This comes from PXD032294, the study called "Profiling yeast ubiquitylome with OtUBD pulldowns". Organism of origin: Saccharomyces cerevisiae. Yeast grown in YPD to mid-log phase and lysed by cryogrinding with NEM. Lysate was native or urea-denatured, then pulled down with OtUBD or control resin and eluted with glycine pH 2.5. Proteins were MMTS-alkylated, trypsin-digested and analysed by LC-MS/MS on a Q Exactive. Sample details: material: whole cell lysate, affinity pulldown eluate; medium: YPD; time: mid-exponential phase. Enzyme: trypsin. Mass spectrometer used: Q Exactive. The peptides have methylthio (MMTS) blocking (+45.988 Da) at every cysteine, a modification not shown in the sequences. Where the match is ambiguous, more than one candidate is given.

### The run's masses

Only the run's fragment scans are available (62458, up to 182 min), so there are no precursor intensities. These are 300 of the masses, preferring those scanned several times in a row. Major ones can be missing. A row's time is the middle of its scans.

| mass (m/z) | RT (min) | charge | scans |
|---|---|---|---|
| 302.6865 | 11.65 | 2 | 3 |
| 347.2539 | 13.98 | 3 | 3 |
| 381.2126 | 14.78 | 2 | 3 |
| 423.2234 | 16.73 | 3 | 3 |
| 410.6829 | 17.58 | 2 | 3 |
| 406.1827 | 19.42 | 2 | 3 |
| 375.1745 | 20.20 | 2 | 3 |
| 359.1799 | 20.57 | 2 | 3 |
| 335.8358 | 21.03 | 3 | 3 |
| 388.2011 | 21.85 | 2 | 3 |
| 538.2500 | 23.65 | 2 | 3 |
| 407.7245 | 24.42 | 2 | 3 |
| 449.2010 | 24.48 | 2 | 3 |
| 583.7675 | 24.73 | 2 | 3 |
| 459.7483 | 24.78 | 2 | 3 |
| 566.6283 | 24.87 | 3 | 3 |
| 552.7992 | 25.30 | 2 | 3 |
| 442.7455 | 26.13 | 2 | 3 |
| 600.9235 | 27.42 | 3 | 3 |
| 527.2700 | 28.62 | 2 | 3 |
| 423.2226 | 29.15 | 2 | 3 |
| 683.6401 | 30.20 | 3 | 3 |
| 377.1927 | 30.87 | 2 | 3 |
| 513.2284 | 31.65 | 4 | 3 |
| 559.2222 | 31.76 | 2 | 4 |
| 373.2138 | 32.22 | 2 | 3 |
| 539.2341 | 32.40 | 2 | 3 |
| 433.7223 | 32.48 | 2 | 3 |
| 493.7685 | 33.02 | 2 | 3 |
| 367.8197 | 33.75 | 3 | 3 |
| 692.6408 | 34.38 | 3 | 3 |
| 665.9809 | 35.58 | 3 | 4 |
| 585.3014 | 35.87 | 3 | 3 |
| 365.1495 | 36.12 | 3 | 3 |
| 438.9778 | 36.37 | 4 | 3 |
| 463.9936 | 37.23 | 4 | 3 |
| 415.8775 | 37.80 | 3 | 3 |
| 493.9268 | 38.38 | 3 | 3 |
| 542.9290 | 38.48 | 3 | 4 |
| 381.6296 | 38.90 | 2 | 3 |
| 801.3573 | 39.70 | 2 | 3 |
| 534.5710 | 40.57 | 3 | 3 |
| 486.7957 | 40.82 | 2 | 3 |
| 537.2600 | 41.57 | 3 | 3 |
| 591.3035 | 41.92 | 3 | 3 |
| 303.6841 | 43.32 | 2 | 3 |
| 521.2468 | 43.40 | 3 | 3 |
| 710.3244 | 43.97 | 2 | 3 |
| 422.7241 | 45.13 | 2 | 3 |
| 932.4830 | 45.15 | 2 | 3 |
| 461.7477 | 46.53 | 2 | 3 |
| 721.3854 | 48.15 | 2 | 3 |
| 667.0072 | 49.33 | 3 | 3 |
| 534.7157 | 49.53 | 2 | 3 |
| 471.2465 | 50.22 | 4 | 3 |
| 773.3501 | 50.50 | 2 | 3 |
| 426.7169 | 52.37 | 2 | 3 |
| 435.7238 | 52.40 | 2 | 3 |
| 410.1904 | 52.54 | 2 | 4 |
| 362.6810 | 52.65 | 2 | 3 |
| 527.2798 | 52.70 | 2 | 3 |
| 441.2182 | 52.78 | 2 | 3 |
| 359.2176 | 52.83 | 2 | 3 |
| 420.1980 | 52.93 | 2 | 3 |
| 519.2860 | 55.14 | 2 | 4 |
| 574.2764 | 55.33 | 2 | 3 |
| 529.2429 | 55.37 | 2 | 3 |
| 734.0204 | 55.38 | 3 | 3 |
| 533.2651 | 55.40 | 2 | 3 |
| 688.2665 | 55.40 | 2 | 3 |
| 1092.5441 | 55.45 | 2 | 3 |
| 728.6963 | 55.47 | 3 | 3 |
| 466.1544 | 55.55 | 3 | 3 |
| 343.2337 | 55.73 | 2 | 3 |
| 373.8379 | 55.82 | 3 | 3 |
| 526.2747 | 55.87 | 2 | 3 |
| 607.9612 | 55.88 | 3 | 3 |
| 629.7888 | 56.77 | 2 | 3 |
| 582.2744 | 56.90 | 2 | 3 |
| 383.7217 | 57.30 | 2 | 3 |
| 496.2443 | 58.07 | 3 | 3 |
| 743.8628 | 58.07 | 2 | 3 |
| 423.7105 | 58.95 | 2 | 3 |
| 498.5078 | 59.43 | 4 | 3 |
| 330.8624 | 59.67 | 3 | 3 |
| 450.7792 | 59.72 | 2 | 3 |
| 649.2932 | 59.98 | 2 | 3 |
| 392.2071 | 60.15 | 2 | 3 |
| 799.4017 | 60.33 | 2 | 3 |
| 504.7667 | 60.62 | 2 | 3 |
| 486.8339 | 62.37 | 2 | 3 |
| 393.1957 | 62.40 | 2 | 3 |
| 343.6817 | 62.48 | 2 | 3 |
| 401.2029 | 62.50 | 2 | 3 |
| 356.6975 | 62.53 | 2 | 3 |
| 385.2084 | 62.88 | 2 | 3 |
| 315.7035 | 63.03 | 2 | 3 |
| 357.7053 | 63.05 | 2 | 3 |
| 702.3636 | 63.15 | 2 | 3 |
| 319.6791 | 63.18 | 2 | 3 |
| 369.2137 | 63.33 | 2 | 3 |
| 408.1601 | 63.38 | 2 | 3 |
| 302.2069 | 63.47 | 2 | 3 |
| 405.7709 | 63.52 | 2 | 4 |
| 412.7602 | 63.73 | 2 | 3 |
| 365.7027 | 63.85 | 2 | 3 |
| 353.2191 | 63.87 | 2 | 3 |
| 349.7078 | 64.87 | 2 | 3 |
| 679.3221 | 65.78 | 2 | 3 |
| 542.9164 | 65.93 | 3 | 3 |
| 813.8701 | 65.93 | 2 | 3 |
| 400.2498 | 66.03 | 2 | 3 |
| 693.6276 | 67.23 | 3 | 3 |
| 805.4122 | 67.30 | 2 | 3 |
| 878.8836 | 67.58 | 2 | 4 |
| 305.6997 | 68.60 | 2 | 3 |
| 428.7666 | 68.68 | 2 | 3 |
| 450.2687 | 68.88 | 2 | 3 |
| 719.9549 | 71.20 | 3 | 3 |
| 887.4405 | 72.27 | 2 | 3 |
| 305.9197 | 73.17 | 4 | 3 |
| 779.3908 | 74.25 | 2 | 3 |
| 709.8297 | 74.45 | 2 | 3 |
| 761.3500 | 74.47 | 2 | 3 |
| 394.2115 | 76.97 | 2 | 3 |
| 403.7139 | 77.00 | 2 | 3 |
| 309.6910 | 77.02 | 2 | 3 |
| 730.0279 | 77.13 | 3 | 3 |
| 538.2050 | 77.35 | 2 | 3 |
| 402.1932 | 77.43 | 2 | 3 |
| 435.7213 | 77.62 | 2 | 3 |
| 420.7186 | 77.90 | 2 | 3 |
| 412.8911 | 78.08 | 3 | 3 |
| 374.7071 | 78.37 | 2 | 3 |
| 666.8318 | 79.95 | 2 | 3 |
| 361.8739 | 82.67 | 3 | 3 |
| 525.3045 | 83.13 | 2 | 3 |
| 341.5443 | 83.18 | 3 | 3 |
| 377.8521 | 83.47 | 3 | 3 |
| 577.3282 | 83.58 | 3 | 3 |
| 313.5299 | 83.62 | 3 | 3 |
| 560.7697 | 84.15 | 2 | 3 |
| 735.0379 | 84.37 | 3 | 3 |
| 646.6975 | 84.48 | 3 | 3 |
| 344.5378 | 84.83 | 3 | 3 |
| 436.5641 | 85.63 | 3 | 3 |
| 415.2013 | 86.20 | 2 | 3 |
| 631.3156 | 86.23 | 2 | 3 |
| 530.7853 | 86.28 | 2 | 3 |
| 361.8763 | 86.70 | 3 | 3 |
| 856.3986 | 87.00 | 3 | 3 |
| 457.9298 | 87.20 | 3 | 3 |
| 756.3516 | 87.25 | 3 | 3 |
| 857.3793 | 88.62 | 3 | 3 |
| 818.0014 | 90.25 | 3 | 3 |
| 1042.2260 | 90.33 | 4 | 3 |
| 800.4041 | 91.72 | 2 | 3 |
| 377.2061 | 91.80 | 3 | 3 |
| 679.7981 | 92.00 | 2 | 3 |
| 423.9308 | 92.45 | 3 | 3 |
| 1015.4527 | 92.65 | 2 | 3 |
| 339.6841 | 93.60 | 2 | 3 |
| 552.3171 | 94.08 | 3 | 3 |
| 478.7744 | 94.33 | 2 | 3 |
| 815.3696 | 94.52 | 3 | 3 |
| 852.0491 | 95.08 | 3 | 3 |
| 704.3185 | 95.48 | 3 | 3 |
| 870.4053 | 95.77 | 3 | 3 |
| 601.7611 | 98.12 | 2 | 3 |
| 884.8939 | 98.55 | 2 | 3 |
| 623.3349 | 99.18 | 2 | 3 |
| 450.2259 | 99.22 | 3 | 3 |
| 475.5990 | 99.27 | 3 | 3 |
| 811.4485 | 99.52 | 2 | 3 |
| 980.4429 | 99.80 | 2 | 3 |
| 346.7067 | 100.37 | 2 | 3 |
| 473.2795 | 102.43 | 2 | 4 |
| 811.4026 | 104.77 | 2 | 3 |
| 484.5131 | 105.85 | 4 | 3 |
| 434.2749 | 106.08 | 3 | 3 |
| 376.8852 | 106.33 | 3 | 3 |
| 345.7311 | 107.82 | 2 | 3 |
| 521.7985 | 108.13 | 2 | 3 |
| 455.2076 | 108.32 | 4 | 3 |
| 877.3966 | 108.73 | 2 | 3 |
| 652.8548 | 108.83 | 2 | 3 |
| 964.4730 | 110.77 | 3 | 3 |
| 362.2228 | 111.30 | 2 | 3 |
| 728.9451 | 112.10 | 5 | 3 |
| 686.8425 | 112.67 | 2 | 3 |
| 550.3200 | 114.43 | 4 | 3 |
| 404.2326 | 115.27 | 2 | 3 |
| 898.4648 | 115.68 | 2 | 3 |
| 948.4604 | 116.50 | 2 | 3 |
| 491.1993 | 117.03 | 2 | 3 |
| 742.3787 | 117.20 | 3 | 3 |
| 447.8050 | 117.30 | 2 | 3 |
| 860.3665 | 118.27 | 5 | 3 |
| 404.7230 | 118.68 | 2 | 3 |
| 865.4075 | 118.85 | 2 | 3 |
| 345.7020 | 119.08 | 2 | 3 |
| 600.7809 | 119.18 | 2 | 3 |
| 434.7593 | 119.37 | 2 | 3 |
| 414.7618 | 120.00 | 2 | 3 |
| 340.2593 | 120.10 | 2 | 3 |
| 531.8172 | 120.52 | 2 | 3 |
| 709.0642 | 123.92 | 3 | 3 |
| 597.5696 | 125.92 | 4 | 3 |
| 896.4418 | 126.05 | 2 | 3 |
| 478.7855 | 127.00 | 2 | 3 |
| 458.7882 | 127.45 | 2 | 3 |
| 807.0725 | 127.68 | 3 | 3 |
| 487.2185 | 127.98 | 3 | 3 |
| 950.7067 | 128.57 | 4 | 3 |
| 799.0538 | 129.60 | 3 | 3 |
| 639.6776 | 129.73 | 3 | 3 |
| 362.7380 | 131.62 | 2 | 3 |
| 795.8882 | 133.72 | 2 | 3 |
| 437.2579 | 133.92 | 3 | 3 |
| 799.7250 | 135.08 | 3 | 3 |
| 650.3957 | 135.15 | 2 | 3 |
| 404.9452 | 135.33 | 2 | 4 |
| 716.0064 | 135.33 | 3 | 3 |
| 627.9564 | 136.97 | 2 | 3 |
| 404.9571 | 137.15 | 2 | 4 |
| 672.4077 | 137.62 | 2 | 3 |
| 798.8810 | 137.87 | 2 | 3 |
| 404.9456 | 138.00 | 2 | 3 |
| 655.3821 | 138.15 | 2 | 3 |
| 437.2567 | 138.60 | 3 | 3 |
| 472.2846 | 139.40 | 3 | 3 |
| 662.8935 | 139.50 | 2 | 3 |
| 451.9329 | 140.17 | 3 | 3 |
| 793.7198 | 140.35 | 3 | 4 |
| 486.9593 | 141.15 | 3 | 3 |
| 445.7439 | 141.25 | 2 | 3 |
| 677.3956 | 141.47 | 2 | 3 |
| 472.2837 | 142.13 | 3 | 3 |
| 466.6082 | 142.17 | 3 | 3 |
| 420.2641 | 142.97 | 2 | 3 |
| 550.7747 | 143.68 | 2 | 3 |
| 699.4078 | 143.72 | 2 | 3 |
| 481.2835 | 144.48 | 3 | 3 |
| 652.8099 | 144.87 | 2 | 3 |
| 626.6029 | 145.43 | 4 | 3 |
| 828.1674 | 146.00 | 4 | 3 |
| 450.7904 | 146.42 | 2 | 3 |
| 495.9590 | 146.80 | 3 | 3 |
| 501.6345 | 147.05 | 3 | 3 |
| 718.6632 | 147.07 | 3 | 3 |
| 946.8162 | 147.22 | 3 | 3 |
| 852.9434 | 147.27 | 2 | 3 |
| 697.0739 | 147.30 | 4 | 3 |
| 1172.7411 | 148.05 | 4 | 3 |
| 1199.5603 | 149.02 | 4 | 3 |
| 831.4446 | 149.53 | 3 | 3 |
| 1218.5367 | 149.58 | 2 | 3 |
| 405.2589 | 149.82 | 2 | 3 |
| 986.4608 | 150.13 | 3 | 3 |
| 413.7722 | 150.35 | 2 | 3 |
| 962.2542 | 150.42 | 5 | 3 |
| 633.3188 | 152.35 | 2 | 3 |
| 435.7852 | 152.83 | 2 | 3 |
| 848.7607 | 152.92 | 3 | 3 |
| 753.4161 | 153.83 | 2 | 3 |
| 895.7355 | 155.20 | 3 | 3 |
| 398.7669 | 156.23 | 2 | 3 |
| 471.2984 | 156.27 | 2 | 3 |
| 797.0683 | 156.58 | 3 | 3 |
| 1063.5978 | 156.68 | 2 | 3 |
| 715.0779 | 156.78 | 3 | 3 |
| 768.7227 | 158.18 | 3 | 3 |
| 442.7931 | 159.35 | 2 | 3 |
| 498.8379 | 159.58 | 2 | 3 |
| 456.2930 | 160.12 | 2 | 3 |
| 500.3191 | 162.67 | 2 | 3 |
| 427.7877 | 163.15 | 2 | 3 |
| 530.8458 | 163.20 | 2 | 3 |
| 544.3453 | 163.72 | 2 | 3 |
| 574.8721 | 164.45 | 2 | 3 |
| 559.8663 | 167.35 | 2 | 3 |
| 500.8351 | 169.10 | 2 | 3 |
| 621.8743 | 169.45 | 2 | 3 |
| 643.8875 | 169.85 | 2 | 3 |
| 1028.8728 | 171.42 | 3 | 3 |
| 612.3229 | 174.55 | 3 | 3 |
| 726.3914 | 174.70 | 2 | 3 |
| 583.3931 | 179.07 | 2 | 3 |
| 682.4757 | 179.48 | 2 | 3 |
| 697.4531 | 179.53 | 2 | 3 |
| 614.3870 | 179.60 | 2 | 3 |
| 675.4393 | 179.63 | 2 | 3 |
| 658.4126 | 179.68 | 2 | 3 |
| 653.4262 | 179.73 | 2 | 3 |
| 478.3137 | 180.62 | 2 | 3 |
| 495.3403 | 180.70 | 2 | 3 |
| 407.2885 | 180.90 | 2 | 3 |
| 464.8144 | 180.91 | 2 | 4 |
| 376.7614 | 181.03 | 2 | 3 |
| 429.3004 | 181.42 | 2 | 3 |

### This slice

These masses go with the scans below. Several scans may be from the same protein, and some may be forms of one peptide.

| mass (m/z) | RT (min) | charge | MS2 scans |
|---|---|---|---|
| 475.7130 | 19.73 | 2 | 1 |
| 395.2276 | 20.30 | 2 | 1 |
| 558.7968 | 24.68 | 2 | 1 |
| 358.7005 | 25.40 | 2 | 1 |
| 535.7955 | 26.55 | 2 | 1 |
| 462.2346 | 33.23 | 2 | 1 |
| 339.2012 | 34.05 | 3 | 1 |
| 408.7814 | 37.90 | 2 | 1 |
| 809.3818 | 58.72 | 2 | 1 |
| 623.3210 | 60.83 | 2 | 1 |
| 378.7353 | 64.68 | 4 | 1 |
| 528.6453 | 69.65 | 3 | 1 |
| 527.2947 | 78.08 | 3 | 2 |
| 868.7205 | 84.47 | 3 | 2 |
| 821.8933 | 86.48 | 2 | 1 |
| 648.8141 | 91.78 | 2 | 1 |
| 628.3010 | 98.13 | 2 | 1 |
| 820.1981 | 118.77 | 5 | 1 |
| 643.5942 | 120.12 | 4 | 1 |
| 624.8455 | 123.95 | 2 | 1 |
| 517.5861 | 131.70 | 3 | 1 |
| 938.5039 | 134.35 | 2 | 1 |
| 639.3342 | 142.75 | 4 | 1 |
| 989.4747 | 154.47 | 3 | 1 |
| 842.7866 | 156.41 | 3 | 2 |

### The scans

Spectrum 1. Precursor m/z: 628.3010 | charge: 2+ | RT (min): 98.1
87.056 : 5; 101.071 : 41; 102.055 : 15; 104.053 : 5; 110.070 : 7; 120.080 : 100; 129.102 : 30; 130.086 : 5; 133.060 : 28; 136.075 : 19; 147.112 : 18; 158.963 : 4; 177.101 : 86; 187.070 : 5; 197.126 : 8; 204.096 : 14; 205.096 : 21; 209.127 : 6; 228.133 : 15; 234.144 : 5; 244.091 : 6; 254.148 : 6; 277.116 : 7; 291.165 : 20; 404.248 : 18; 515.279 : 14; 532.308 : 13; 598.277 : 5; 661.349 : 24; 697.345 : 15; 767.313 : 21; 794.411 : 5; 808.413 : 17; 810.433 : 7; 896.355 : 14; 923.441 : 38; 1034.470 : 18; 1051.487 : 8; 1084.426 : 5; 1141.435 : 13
Best match: GFQDFEQLGSK - 99%
From: Putative nucleotide-sugar transporter YMD8 (YMD8, Q03697)
Labelled peaks: 101.07 imm Q | 102.06 imm E | 120.08 imm F | 129.10 y1-H2O | 130.09 y1-NH3 | 147.11 y1 | 177.10 a2 | 205.10 b2 | 234.14 y2 | 244.09 internal QD | 277.12 internal FE | 291.17 y3 | 404.25 y4 | 515.28 y5-NH3 | 532.31 y5 | 661.35 y6 | 808.41 y7 | 923.44 y8 | 1034.47 y9-NH3 | 1051.49 y9

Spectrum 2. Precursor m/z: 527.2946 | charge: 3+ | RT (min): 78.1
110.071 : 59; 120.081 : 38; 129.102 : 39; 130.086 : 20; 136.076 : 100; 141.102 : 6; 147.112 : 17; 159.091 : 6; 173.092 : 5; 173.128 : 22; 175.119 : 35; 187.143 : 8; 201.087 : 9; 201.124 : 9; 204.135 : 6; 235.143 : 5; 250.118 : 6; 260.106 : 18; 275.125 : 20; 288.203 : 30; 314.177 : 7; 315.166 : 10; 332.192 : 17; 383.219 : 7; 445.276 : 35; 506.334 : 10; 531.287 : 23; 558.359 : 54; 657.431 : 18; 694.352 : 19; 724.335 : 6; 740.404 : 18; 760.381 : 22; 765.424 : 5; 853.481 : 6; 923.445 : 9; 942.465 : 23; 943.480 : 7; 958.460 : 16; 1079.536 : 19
Best match: KTVDTTNYVILQGK - 99%
From: Transposon Ty1-ER1 Gag-Pol polyprotein (TY1B-ER1, Q03612) (or a close relative)
Labelled peaks: 129.10 y1-H2O | 130.09 y1-NH3 | 136.08 imm Y | 147.11 y1 | 204.14 y2 | 315.17 y3-NH3 | 332.19 y3 | 445.28 y4 | 558.36 y5 | 657.43 y6 | 760.38 b7 | 923.45 b8

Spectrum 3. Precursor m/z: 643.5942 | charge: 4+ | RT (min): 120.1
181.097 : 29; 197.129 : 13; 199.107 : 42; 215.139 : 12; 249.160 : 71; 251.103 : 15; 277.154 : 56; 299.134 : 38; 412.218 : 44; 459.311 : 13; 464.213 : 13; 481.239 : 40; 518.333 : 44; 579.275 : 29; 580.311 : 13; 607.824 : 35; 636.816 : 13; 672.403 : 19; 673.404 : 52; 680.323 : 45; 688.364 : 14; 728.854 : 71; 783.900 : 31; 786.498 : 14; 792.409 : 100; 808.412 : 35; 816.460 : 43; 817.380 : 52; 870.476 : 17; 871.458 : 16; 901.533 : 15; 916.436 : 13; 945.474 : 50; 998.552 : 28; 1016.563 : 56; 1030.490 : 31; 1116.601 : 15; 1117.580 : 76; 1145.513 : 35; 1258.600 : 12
Best match: KYLLPSNISVPTIN(+0.98)NVHTSESTR - 90%; alternatively KYLLPSNISVPTINN(+0.98)VHTSESTR - 5%
These differ only in where the modification sits.
From: Transposon Ty1-ER1 Gag-Pol polyprotein (TY1B-ER1, Q03612) (or a close relative)
Labelled peaks (first sequence): 299.13 internal PSN | 412.22 internal LPSN | 518.33 b4 | 579.28 y5 | 680.32 y6 | 728.85 y13++ | 816.46 b7 | 817.38 y7 | 1030.49 y9 | 1145.51 y10 | 1258.60 y11

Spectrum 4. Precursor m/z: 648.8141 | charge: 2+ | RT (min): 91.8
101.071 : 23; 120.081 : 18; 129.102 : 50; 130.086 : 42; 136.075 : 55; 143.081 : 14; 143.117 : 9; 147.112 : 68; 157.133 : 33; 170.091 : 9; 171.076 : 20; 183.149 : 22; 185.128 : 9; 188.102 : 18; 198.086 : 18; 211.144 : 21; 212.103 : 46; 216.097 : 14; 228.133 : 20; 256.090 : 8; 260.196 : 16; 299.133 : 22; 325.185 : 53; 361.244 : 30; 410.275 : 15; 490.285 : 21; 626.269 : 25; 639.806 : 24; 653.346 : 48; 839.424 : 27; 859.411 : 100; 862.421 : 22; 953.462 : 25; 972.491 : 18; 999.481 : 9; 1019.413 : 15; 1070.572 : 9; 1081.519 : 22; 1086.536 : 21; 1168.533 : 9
Best match: QSGANWYETIK - 99%
From: Transposon Ty1-ER1 Gag-Pol polyprotein (TY1B-ER1, Q03612) (or a close relative)
Labelled peaks: 101.07 a1 | 129.10 y1-H2O | 130.09 y1-NH3 | 136.08 imm Y | 147.11 y1 | 188.10 a2 | 198.09 b2-H2O | 216.10 b2 | 256.09 b3-NH3 | 260.20 y2 | 361.24 y3 | 490.29 y4 | 626.27 b6-H2O | 639.81 prec-H2O++ | 653.35 y5 | 839.42 y6 | 953.46 y7 | 1019.41 b9-H2O | 1081.52 y9

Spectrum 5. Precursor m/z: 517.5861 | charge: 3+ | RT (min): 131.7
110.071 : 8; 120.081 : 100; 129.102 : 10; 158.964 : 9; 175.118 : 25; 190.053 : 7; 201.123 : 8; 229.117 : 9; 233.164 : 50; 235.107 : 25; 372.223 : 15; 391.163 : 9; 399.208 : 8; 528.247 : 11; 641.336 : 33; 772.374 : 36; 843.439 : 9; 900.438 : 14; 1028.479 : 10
Best match: FIDFQQMIESHR - 99%
From: Phosphatidylinositol N-acetylglucosaminyltransferase GPI3 subunit (SPT14, P32363)
Labelled peaks: 110.07 imm H | 120.08 imm F | 175.12 y1 | 201.12 internal ID-CO | 229.12 internal ID | 233.16 a2 | 399.21 y3 | 528.25 y4 | 641.34 y5 | 772.37 y6 | 900.44 y7 | 1028.48 y8

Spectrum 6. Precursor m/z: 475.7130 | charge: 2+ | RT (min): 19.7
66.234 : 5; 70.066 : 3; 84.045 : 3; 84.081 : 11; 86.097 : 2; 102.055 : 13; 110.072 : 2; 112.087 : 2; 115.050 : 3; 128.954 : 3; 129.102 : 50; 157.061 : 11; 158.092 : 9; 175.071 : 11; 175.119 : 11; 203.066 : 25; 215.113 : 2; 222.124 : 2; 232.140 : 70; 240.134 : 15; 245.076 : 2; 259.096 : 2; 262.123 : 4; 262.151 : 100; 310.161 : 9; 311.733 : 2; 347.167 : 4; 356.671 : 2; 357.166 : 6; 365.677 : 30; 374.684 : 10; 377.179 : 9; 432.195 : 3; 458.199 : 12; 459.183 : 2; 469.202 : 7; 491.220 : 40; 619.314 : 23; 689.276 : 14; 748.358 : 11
Best match: SDEKNDSR - 99%
From: Transposon Ty1-ER1 Gag-Pol polyprotein (TY1B-ER1, Q03612) (or a close relative)
Labelled peaks: 84.05 imm E-H2O | 84.08 imm K-NH3 | 102.06 imm E | 112.09 imm R-NH3 | 158.09 y1-NH3 | 175.07 a2 | 175.12 y1 | 203.07 b2 | 245.08 internal DE | 262.15 y2 | 310.16 y5++ | 365.68 y6-H2O++ | 374.68 y6++ | 377.18 y3 | 432.20 y7++ | 491.22 y4 | 619.31 y5 | 689.28 b6 | 748.36 y6

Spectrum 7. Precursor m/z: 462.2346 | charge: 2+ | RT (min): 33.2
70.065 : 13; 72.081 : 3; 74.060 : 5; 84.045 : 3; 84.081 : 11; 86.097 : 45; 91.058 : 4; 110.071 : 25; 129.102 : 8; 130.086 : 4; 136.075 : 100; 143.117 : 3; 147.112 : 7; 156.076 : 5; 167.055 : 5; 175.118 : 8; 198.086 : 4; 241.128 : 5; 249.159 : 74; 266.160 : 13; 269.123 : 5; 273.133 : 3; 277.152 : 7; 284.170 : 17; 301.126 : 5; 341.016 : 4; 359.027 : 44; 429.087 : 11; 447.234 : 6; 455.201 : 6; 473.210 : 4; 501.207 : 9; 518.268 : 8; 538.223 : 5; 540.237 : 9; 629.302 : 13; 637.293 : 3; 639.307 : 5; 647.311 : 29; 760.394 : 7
Best match: YIEAYHK - 99%
From: Transposon Ty1-ER1 Gag-Pol polyprotein (TY1B-ER1, Q03612) (or a close relative)
Labelled peaks: 84.05 imm E-H2O | 84.08 imm K-NH3 | 86.10 imm L/I | 110.07 imm H | 129.10 y1-H2O | 130.09 y1-NH3 | 136.08 imm Y | 147.11 y1 | 249.16 a2 | 266.16 y2-H2O | 273.13 internal YH-CO | 277.15 b2 | 284.17 y2 | 301.13 internal YH | 447.23 y3 | 501.21 internal EAYH | 518.27 y4 | 629.30 y5-H2O | 647.31 y5 | 760.39 y6

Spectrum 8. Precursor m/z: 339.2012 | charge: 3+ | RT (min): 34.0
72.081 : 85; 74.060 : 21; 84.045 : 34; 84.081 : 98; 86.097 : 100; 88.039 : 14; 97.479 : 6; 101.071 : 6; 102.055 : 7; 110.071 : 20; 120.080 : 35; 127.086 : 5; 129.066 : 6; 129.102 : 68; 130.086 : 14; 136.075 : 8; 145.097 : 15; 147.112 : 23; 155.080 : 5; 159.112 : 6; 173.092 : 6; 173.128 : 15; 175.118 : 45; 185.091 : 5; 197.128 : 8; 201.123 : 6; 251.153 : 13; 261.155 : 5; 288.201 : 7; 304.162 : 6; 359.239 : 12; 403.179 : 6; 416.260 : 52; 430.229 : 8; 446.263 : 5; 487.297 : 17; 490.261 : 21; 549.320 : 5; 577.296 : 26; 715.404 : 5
Best match: TAKEVAGAIR - 99%
From: Small ribosomal subunit protein uS5 (RPS2, P25443)
Labelled peaks: 72.08 imm V | 74.06 a1 | 84.05 imm E-H2O | 84.08 imm K-NH3 | 86.10 imm L/I | 101.07 internal AG-CO | 102.06 imm E | 129.07 internal AG | 145.10 a2 | 155.08 b2-H2O | 173.09 b2 | 175.12 y1 | 288.20 y2 | 359.24 y3 | 416.26 y4 | 430.23 b4 | 487.30 y5 | 715.40 y7

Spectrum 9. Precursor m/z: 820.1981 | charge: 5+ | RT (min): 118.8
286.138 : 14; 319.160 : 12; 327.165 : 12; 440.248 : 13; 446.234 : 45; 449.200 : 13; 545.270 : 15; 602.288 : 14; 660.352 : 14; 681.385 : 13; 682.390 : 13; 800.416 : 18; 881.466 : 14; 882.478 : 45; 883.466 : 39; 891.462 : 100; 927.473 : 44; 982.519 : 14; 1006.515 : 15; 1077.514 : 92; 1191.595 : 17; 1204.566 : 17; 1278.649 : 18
Best match: not identified

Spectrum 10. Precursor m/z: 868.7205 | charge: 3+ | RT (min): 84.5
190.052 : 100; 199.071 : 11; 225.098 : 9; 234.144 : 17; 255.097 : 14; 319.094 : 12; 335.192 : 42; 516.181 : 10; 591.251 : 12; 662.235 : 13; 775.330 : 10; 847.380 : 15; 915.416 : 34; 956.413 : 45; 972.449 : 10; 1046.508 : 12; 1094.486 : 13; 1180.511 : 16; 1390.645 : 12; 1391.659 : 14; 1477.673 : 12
Best match: (+42.01)-M(+15.99)ESQQLSQHSPISHGSACASVTSK - 90%
From: Transposon Ty1-ER1 Gag-Pol polyprotein (TY1B-ER1, Q03612) (or a close relative)
Labelled peaks: 190.05 b1 | 225.10 internal HS | 234.14 y2 | 255.10 b2-CH4SO | 319.09 b2 | 335.19 y3 | 516.18 b4-H2O | 662.24 b5 | 775.33 b6 | 847.38 prec-CH4SO+++ | 915.42 y18++ | 956.41 y10 | 1180.51 y12 | 1390.65 y14 | 1391.66 y14 M+1 | 1477.67 y15

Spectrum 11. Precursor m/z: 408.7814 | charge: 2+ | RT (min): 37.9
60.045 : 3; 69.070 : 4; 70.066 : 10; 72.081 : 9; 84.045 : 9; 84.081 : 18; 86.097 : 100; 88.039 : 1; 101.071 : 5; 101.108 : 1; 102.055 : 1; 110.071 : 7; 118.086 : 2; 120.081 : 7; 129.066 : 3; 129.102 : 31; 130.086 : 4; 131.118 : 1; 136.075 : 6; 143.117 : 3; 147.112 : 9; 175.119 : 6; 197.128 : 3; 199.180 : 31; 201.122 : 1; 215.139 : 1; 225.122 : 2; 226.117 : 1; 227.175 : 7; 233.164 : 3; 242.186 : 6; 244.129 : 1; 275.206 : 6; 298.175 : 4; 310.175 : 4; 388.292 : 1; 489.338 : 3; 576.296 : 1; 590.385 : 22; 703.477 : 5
Best match: IITTLKK - 75%; alternatively ILTTLKK - 20%
The sequence fits with Ile and with Leu.
From: Transposon Ty1-ER1 Gag-Pol polyprotein (TY1B-ER1, Q03612) (or a close relative)
Labelled peaks (first sequence): 84.08 imm K-NH3 | 86.10 imm L/I | 101.11 imm K | 129.10 y1-H2O | 130.09 y1-NH3 | 147.11 y1 | 197.13 internal IT-H2O | 199.18 a2 | 215.14 internal IT | 227.18 b2 | 242.19 internal LK | 275.21 y2 | 388.29 y3 | 489.34 y4 | 590.39 y5

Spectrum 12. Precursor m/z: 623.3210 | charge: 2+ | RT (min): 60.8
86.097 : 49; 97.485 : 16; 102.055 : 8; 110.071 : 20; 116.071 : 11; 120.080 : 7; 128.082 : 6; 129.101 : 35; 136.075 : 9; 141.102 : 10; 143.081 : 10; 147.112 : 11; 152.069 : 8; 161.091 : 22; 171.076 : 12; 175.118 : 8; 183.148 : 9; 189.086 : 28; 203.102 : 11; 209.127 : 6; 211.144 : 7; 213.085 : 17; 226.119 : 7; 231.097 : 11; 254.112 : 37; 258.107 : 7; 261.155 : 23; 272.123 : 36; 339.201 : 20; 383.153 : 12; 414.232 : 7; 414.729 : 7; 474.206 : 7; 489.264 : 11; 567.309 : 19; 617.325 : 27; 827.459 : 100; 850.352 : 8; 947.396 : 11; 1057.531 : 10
Best match: STTEPIQLN(+0.98)NK - 95%
From: Transposon Ty1-ER1 Gag-Pol polyprotein (TY1B-ER1, Q03612) (or a close relative)
Labelled peaks: 86.10 imm L/I | 102.06 imm E | 129.10 y1-H2O | 147.11 y1 | 161.09 a2 | 171.08 b2-H2O | 183.15 internal PI-CO | 189.09 b2 | 203.10 internal TT | 211.14 internal PI | 213.09 internal TE-H2O | 231.10 internal TE | 261.16 y2 | 272.12 b3-H2O | 339.20 internal PIQ | 414.23 y7++ | 489.26 y4 | 567.31 internal PIQLN(+0.98) | 617.33 y5 | 827.46 y7

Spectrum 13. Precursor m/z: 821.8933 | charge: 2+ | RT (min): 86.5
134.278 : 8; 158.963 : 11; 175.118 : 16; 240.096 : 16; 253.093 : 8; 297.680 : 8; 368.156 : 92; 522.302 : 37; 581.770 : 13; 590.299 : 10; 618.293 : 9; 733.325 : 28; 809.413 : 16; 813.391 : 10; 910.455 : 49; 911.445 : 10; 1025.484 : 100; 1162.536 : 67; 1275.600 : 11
Best match: (-17.03)-QQQLHDTSAEAYLR - 99%
From: t-SNARE affecting a late Golgi compartment protein 2 (TLG2, Q08144)
Labelled peaks: 175.12 y1 | 240.10 b2 | 253.09 internal HD | 368.16 b3 | 522.30 y4 | 581.77 y10++ | 590.30 a5 | 618.29 b5 | 733.33 b6 | 809.41 y7 | 910.46 y8 | 1025.48 y9 | 1162.54 y10

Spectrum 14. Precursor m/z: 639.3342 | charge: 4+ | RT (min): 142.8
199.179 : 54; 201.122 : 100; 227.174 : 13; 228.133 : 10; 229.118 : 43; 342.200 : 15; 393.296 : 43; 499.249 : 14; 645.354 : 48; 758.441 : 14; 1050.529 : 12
Best match: DIIIGGLYGHMNIDHFIPTDGKK - 60%; alternatively something unlisted - 40%
From: Endopolyphosphatase (PPN1, Q04119), if the peptide is right
Labelled peaks: 199.18 internal II-CO | 201.12 a2 | 227.17 internal II | 228.13 internal NI | 229.12 b2 | 342.20 b3 | 499.25 internal PTDGK | 645.35 y6 | 758.44 y7 | 1050.53 y19++

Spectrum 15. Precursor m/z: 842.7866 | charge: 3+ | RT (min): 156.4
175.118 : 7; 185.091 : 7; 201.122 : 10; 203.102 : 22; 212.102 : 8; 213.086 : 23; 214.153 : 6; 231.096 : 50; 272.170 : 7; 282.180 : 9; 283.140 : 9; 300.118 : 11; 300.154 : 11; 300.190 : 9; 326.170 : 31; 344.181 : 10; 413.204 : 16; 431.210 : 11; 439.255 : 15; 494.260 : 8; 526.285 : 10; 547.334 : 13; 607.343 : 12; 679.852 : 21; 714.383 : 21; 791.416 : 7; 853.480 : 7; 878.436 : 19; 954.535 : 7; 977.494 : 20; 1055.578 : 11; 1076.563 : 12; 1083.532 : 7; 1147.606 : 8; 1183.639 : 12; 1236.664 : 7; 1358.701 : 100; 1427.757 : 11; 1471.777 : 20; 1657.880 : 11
Best match: TELSPDIISVIPNAVVSEDFKPR - 99%
From: Phosphatidylinositol N-acetylglucosaminyltransferase GPI3 subunit (SPT14, P32363)
Labelled peaks: 175.12 y1 | 185.09 internal SP | 201.12 internal LS | 203.10 a2 | 212.10 internal PN | 213.09 b2-H2O | 231.10 b2 | 272.17 y2 | 282.18 internal ISV-H2O | 283.14 internal PNA | 300.12 internal SPD | 300.19 internal ISV | 326.17 b3-H2O | 344.18 b3 | 413.20 b4-H2O | 431.21 b4 | 439.26 internal PDII | 526.29 internal PDIIS | 547.33 y4 | 679.85 y12++ | 791.42 y6 | 878.44 y7 | 977.49 y8 | 1055.58 b10 | 1076.56 y9 | 1147.61 y10 | 1358.70 y12 | 1471.78 y13 | 1657.88 y15

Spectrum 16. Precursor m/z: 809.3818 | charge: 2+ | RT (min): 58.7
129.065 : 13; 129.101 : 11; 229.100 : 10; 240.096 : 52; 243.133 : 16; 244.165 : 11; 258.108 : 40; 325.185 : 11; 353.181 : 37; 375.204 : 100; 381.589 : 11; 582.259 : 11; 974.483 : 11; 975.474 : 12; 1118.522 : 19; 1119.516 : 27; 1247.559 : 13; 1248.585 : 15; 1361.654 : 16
Best match: EQLEGSSGNNNIPMK - 90%
From: Eukaryotic initiation factor 4F subunit p150 (TIF4631, P39935)
Labelled peaks: 129.10 y1-H2O | 229.10 internal PM | 240.10 b2-H2O | 243.13 internal LE | 258.11 b2 | 325.19 internal NIP | 353.18 b3-H2O | 375.20 y3 | 1118.52 y11 | 1247.56 y12

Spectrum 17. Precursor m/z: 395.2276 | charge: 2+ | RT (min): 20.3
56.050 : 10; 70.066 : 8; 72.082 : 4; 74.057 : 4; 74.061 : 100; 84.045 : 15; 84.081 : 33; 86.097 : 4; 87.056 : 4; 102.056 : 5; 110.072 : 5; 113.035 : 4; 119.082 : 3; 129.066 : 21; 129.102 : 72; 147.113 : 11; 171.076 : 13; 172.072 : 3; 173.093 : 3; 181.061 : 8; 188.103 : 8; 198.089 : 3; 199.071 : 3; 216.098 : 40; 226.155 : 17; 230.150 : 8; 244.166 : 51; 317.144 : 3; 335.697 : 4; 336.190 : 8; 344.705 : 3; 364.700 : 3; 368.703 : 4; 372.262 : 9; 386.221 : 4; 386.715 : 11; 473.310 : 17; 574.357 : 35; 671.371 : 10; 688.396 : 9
Best match: TNTTKPK - 99%
From: Transposon Ty1-ER1 Gag-Pol polyprotein (TY1B-ER1, Q03612) (or a close relative)
Labelled peaks: 70.07 imm P | 74.06 a1 | 84.08 imm K-NH3 | 87.06 imm N | 129.10 y1-H2O | 147.11 y1 | 188.10 a2 | 198.09 b2-H2O | 199.07 b2-NH3 | 216.10 b2 | 226.16 y2-H2O | 230.15 internal TK | 244.17 y2 | 317.14 b3 | 335.70 y6-H2O++ | 336.19 y6-NH3++ | 344.71 y6++ | 372.26 y3 | 386.22 prec-H2O++ | 386.72 prec-NH3++ | 473.31 y4 | 574.36 y5 | 671.37 y6-NH3 | 688.40 y6

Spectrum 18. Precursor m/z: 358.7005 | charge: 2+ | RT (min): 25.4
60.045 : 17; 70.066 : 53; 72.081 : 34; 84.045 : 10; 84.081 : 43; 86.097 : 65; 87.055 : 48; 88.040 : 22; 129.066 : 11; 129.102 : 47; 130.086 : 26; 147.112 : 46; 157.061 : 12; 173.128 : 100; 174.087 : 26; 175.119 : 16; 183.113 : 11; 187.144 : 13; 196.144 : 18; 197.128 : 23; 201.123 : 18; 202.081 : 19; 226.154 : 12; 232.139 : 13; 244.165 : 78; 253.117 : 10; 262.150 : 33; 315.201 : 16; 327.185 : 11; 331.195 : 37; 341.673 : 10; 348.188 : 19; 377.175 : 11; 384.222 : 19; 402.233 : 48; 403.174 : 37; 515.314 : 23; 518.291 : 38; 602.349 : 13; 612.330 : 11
Best match: NSLASPK - 99%
From: Transposon Ty1-ER1 Gag-Pol polyprotein (TY1B-ER1, Q03612) (or a close relative)
Labelled peaks: 60.05 imm S | 70.07 imm P | 84.08 imm K-NH3 | 86.10 imm L/I | 87.06 a1 | 129.10 y1-H2O | 130.09 y1-NH3 | 147.11 y1 | 173.13 internal SL-CO | 174.09 a2 | 183.11 internal SL-H2O | 201.12 internal SL | 202.08 b2 | 226.15 y2-H2O | 244.17 y2 | 331.20 y3 | 384.22 y4-H2O | 402.23 y4 | 515.31 y5 | 602.35 y6

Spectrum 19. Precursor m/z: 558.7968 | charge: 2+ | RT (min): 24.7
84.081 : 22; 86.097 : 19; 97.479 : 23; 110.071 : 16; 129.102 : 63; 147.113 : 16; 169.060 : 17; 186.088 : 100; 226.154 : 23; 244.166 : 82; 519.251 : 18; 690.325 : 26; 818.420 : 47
Best match: GQIKEESTPK - 99%
From: Eukaryotic initiation factor 4F subunit p150 (TIF4631, P39935)
Labelled peaks: 84.08 imm K-NH3 | 86.10 imm L/I | 129.10 y1-H2O | 147.11 y1 | 169.06 b2-NH3 | 186.09 b2 | 226.15 y2-H2O | 244.17 y2 | 690.33 y6 | 818.42 y7

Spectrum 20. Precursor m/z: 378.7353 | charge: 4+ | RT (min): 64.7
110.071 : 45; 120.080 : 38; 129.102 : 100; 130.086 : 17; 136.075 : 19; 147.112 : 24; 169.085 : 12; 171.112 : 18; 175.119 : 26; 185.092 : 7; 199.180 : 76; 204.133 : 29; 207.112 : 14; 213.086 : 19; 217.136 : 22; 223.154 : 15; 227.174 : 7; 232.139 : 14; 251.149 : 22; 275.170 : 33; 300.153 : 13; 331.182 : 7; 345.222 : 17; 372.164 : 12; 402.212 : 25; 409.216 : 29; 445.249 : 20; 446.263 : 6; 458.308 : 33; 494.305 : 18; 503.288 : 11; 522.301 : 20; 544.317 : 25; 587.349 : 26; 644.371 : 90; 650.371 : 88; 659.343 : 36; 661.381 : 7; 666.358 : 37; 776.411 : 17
Best match: HITGLVIKPQHIR - 90%
From: Ferulic acid decarboxylase 1 (FDC1, Q03034)
Labelled peaks: 110.07 imm H | 175.12 y1 | 223.15 a2 | 251.15 b2 | 409.22 b4 | 494.31 a5 | 522.30 b5 | 650.37 y5

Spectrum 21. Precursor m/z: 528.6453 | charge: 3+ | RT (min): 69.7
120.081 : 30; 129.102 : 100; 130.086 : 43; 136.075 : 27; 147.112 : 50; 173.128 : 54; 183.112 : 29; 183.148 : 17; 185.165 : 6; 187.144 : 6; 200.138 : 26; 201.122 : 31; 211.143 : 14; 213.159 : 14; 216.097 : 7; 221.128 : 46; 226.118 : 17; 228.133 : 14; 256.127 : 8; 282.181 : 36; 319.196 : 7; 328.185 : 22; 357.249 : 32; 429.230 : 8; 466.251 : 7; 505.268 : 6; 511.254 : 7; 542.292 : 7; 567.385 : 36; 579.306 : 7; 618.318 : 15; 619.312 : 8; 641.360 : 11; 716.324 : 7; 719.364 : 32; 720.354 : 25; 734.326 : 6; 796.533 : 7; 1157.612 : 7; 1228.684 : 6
Best match: KNIADVM(+15.99)TKPLPIK - 99%
From: Transposon Ty1-ER1 Gag-Pol polyprotein (TY1B-ER1, Q03612) (or a close relative)
Labelled peaks: 129.10 y1-H2O | 130.09 y1-NH3 | 147.11 y1 | 226.12 b2-NH3 | 357.25 y3 | 542.29 b5 | 567.39 y5 | 641.36 b6 | 796.53 y7 | 1228.68 y11

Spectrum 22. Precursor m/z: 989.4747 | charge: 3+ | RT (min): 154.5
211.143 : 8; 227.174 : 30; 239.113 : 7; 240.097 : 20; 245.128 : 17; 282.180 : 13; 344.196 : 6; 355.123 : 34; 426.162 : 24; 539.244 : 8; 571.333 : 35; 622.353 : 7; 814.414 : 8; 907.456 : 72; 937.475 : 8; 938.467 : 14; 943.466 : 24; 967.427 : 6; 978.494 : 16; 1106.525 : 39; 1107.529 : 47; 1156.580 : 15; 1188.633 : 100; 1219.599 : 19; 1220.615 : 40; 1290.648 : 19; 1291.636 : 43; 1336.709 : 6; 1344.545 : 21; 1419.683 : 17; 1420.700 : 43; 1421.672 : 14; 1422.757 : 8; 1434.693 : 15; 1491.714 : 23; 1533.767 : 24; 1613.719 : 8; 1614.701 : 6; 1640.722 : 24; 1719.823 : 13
Best match: HTPVADQM(+15.99)AFDDVTSFPLAPFVSQSSR - 90%
From: Ferulic acid decarboxylase 1 (FDC1, Q03034)
Labelled peaks: 239.11 b2 | 282.18 internal PLA | 344.20 internal PFV | 907.46 y8 | 967.43 b9 | 978.49 y9 | 1188.63 y11 | 1344.55 b12

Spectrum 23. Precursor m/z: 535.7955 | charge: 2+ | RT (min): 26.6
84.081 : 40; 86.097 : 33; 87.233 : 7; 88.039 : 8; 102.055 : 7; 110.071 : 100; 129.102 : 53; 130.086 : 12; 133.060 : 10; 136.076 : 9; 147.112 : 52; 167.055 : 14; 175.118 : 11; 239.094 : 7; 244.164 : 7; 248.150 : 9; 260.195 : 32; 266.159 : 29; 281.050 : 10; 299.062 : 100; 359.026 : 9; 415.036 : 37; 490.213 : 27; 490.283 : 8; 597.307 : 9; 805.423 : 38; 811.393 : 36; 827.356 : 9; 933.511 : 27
Best match: HKESVTEIK - 99%
From: Phosphatidylethanolamine N-methyltransferase (CHO2, P05374)
Labelled peaks: 84.08 imm K-NH3 | 86.10 imm L/I | 102.06 imm E | 110.07 imm H | 129.10 y1-H2O | 130.09 y1-NH3 | 147.11 y1 | 248.15 b2-H2O | 260.20 y2 | 266.16 b2 | 490.28 y4 | 805.42 y7 | 811.39 b7 | 933.51 y8

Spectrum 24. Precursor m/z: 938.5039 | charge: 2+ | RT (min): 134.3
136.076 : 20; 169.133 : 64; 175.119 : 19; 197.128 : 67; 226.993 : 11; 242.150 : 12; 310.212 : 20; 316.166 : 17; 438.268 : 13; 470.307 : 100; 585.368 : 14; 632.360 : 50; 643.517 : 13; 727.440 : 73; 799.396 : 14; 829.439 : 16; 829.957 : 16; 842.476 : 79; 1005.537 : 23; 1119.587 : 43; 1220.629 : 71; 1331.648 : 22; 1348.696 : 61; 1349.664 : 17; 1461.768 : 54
Best match: AFPVLQTNYN(+0.98)GSIPVVR - 99%
From: Chromatin structure-remodeling complex protein RSC58 (RSC58, Q07979)
Labelled peaks: 136.08 imm Y | 169.13 internal PV-CO | 175.12 y1 | 197.13 internal PV | 242.15 internal LQ | 310.21 internal PVL | 316.17 b3 | 438.27 internal PVLQ | 470.31 y4 | 727.44 y7 | 829.44 y15++ | 842.48 y8 | 1005.54 y9 | 1119.59 y10 | 1220.63 y11 | 1331.65 y12-NH3 | 1348.70 y12 | 1461.77 y13

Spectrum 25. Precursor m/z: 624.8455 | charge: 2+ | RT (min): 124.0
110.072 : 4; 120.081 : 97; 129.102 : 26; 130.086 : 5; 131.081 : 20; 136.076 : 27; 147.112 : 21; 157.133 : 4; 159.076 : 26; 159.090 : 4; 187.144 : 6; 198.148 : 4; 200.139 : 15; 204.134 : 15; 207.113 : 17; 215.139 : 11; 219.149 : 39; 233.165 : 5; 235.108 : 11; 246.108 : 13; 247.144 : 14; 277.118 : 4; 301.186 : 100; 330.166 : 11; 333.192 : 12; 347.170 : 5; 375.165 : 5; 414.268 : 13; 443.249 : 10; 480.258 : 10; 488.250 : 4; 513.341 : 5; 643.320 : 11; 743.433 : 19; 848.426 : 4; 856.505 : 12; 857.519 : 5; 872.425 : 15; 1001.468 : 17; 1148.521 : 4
Best match: SASFLTEVIPGK - 99%
From: Endopolyphosphatase (PPN1, Q04119)
Labelled peaks: 120.08 imm F | 129.10 y1-H2O | 130.09 y1-NH3 | 131.08 a2 | 147.11 y1 | 159.08 b2 | 187.14 internal LT-CO | 204.13 y2 | 207.11 internal SF-CO | 215.14 internal LT | 235.11 internal SF | 246.11 b3 | 301.19 y3 | 330.17 internal TEV | 375.17 b4-H2O | 414.27 y4 | 443.25 internal LTEV | 488.25 b5-H2O | 513.34 y5 | 743.43 y7 | 856.51 y8

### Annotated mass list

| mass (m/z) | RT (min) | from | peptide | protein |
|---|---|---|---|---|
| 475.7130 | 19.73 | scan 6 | SDEKNDSR | TY1B-ER1 (or a close relative) |
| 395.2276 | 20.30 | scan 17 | TNTTKPK | TY1B-ER1 (or a close relative) |
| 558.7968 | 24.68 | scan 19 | GQIKEESTPK | TIF4631 |
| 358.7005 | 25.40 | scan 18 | NSLASPK | TY1B-ER1 (or a close relative) |
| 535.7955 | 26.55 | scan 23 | HKESVTEIK | CHO2 |
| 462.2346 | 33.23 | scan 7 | YIEAYHK | TY1B-ER1 (or a close relative) |
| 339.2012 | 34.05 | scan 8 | TAKEVAGAIR | RPS2 |
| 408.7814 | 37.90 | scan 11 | IITTLKK (I or L uncertain) | TY1B-ER1 (or a close relative) |
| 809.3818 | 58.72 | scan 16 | EQLEGSSGNNNIPMK | TIF4631 |
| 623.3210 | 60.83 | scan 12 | STTEPIQLN(+0.98)NK | TY1B-ER1 (or a close relative) |
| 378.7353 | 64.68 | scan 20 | HITGLVIKPQHIR | FDC1 |
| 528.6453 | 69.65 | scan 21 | KNIADVM(+15.99)TKPLPIK | TY1B-ER1 (or a close relative) |
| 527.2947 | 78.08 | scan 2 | KTVDTTNYVILQGK | TY1B-ER1 (or a close relative) |
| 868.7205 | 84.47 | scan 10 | (+42.01)-M(+15.99)ESQQLSQHSPISHGSACASVTSK | TY1B-ER1 (or a close relative) |
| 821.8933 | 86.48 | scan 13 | (-17.03)-QQQLHDTSAEAYLR | TLG2 |
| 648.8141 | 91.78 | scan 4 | QSGANWYETIK | TY1B-ER1 (or a close relative) |
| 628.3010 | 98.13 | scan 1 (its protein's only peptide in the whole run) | GFQDFEQLGSK | YMD8 (rests on one peptide) |
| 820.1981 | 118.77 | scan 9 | unknown | - |
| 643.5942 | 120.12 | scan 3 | KYLLPSNISVPTIN(+0.98)NVHTSESTR (site uncertain) | TY1B-ER1 (or a close relative) |
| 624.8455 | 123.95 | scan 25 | SASFLTEVIPGK | PPN1 |
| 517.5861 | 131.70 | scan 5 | FIDFQQMIESHR | SPT14 |
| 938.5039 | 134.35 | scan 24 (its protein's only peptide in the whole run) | AFPVLQTNYN(+0.98)GSIPVVR | RSC58 (rests on one peptide) |
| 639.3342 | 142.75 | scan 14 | DIIIGGLYGHMNIDHFIPTDGKK (uncertain) | PPN1, if the peptide is right |
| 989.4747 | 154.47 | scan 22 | HTPVADQM(+15.99)AFDDVTSFPLAPFVSQSSR | FDC1 |
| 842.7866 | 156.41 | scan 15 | TELSPDIISVIPNAVVSEDFKPR | SPT14 |

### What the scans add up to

- Scans 2, 3, 4, 6, 7, 10, 11, 12, 17, 18 and 21: 11 peptides of Transposon Ty1-ER1 Gag-Pol polyprotein (TY1B-ER1, Q03612). These scans cover residues 1-24, 365-372, 375-381, 420-430, 569-591, 808-814, 879-892, 1250-1256, 1386-1396, 1442-1448 and 1731-1744 of its 1755 residues. Each could also come from a close relative.
- Scans 5 and 15: 2 peptides of Phosphatidylinositol N-acetylglucosaminyltransferase GPI3 subunit (SPT14, P32363). These scans cover residues 166-188 and 245-256 of its 452 residues.
- Scans 16 and 19: 2 peptides of Eukaryotic initiation factor 4F subunit p150 (TIF4631, P39935). These scans cover residues 226-240 and 287-296 of its 952 residues.
- Scans 20 and 22: 2 peptides of Ferulic acid decarboxylase 1 (FDC1, Q03034). These scans cover residues 183-195 and 425-451 of its 503 residues.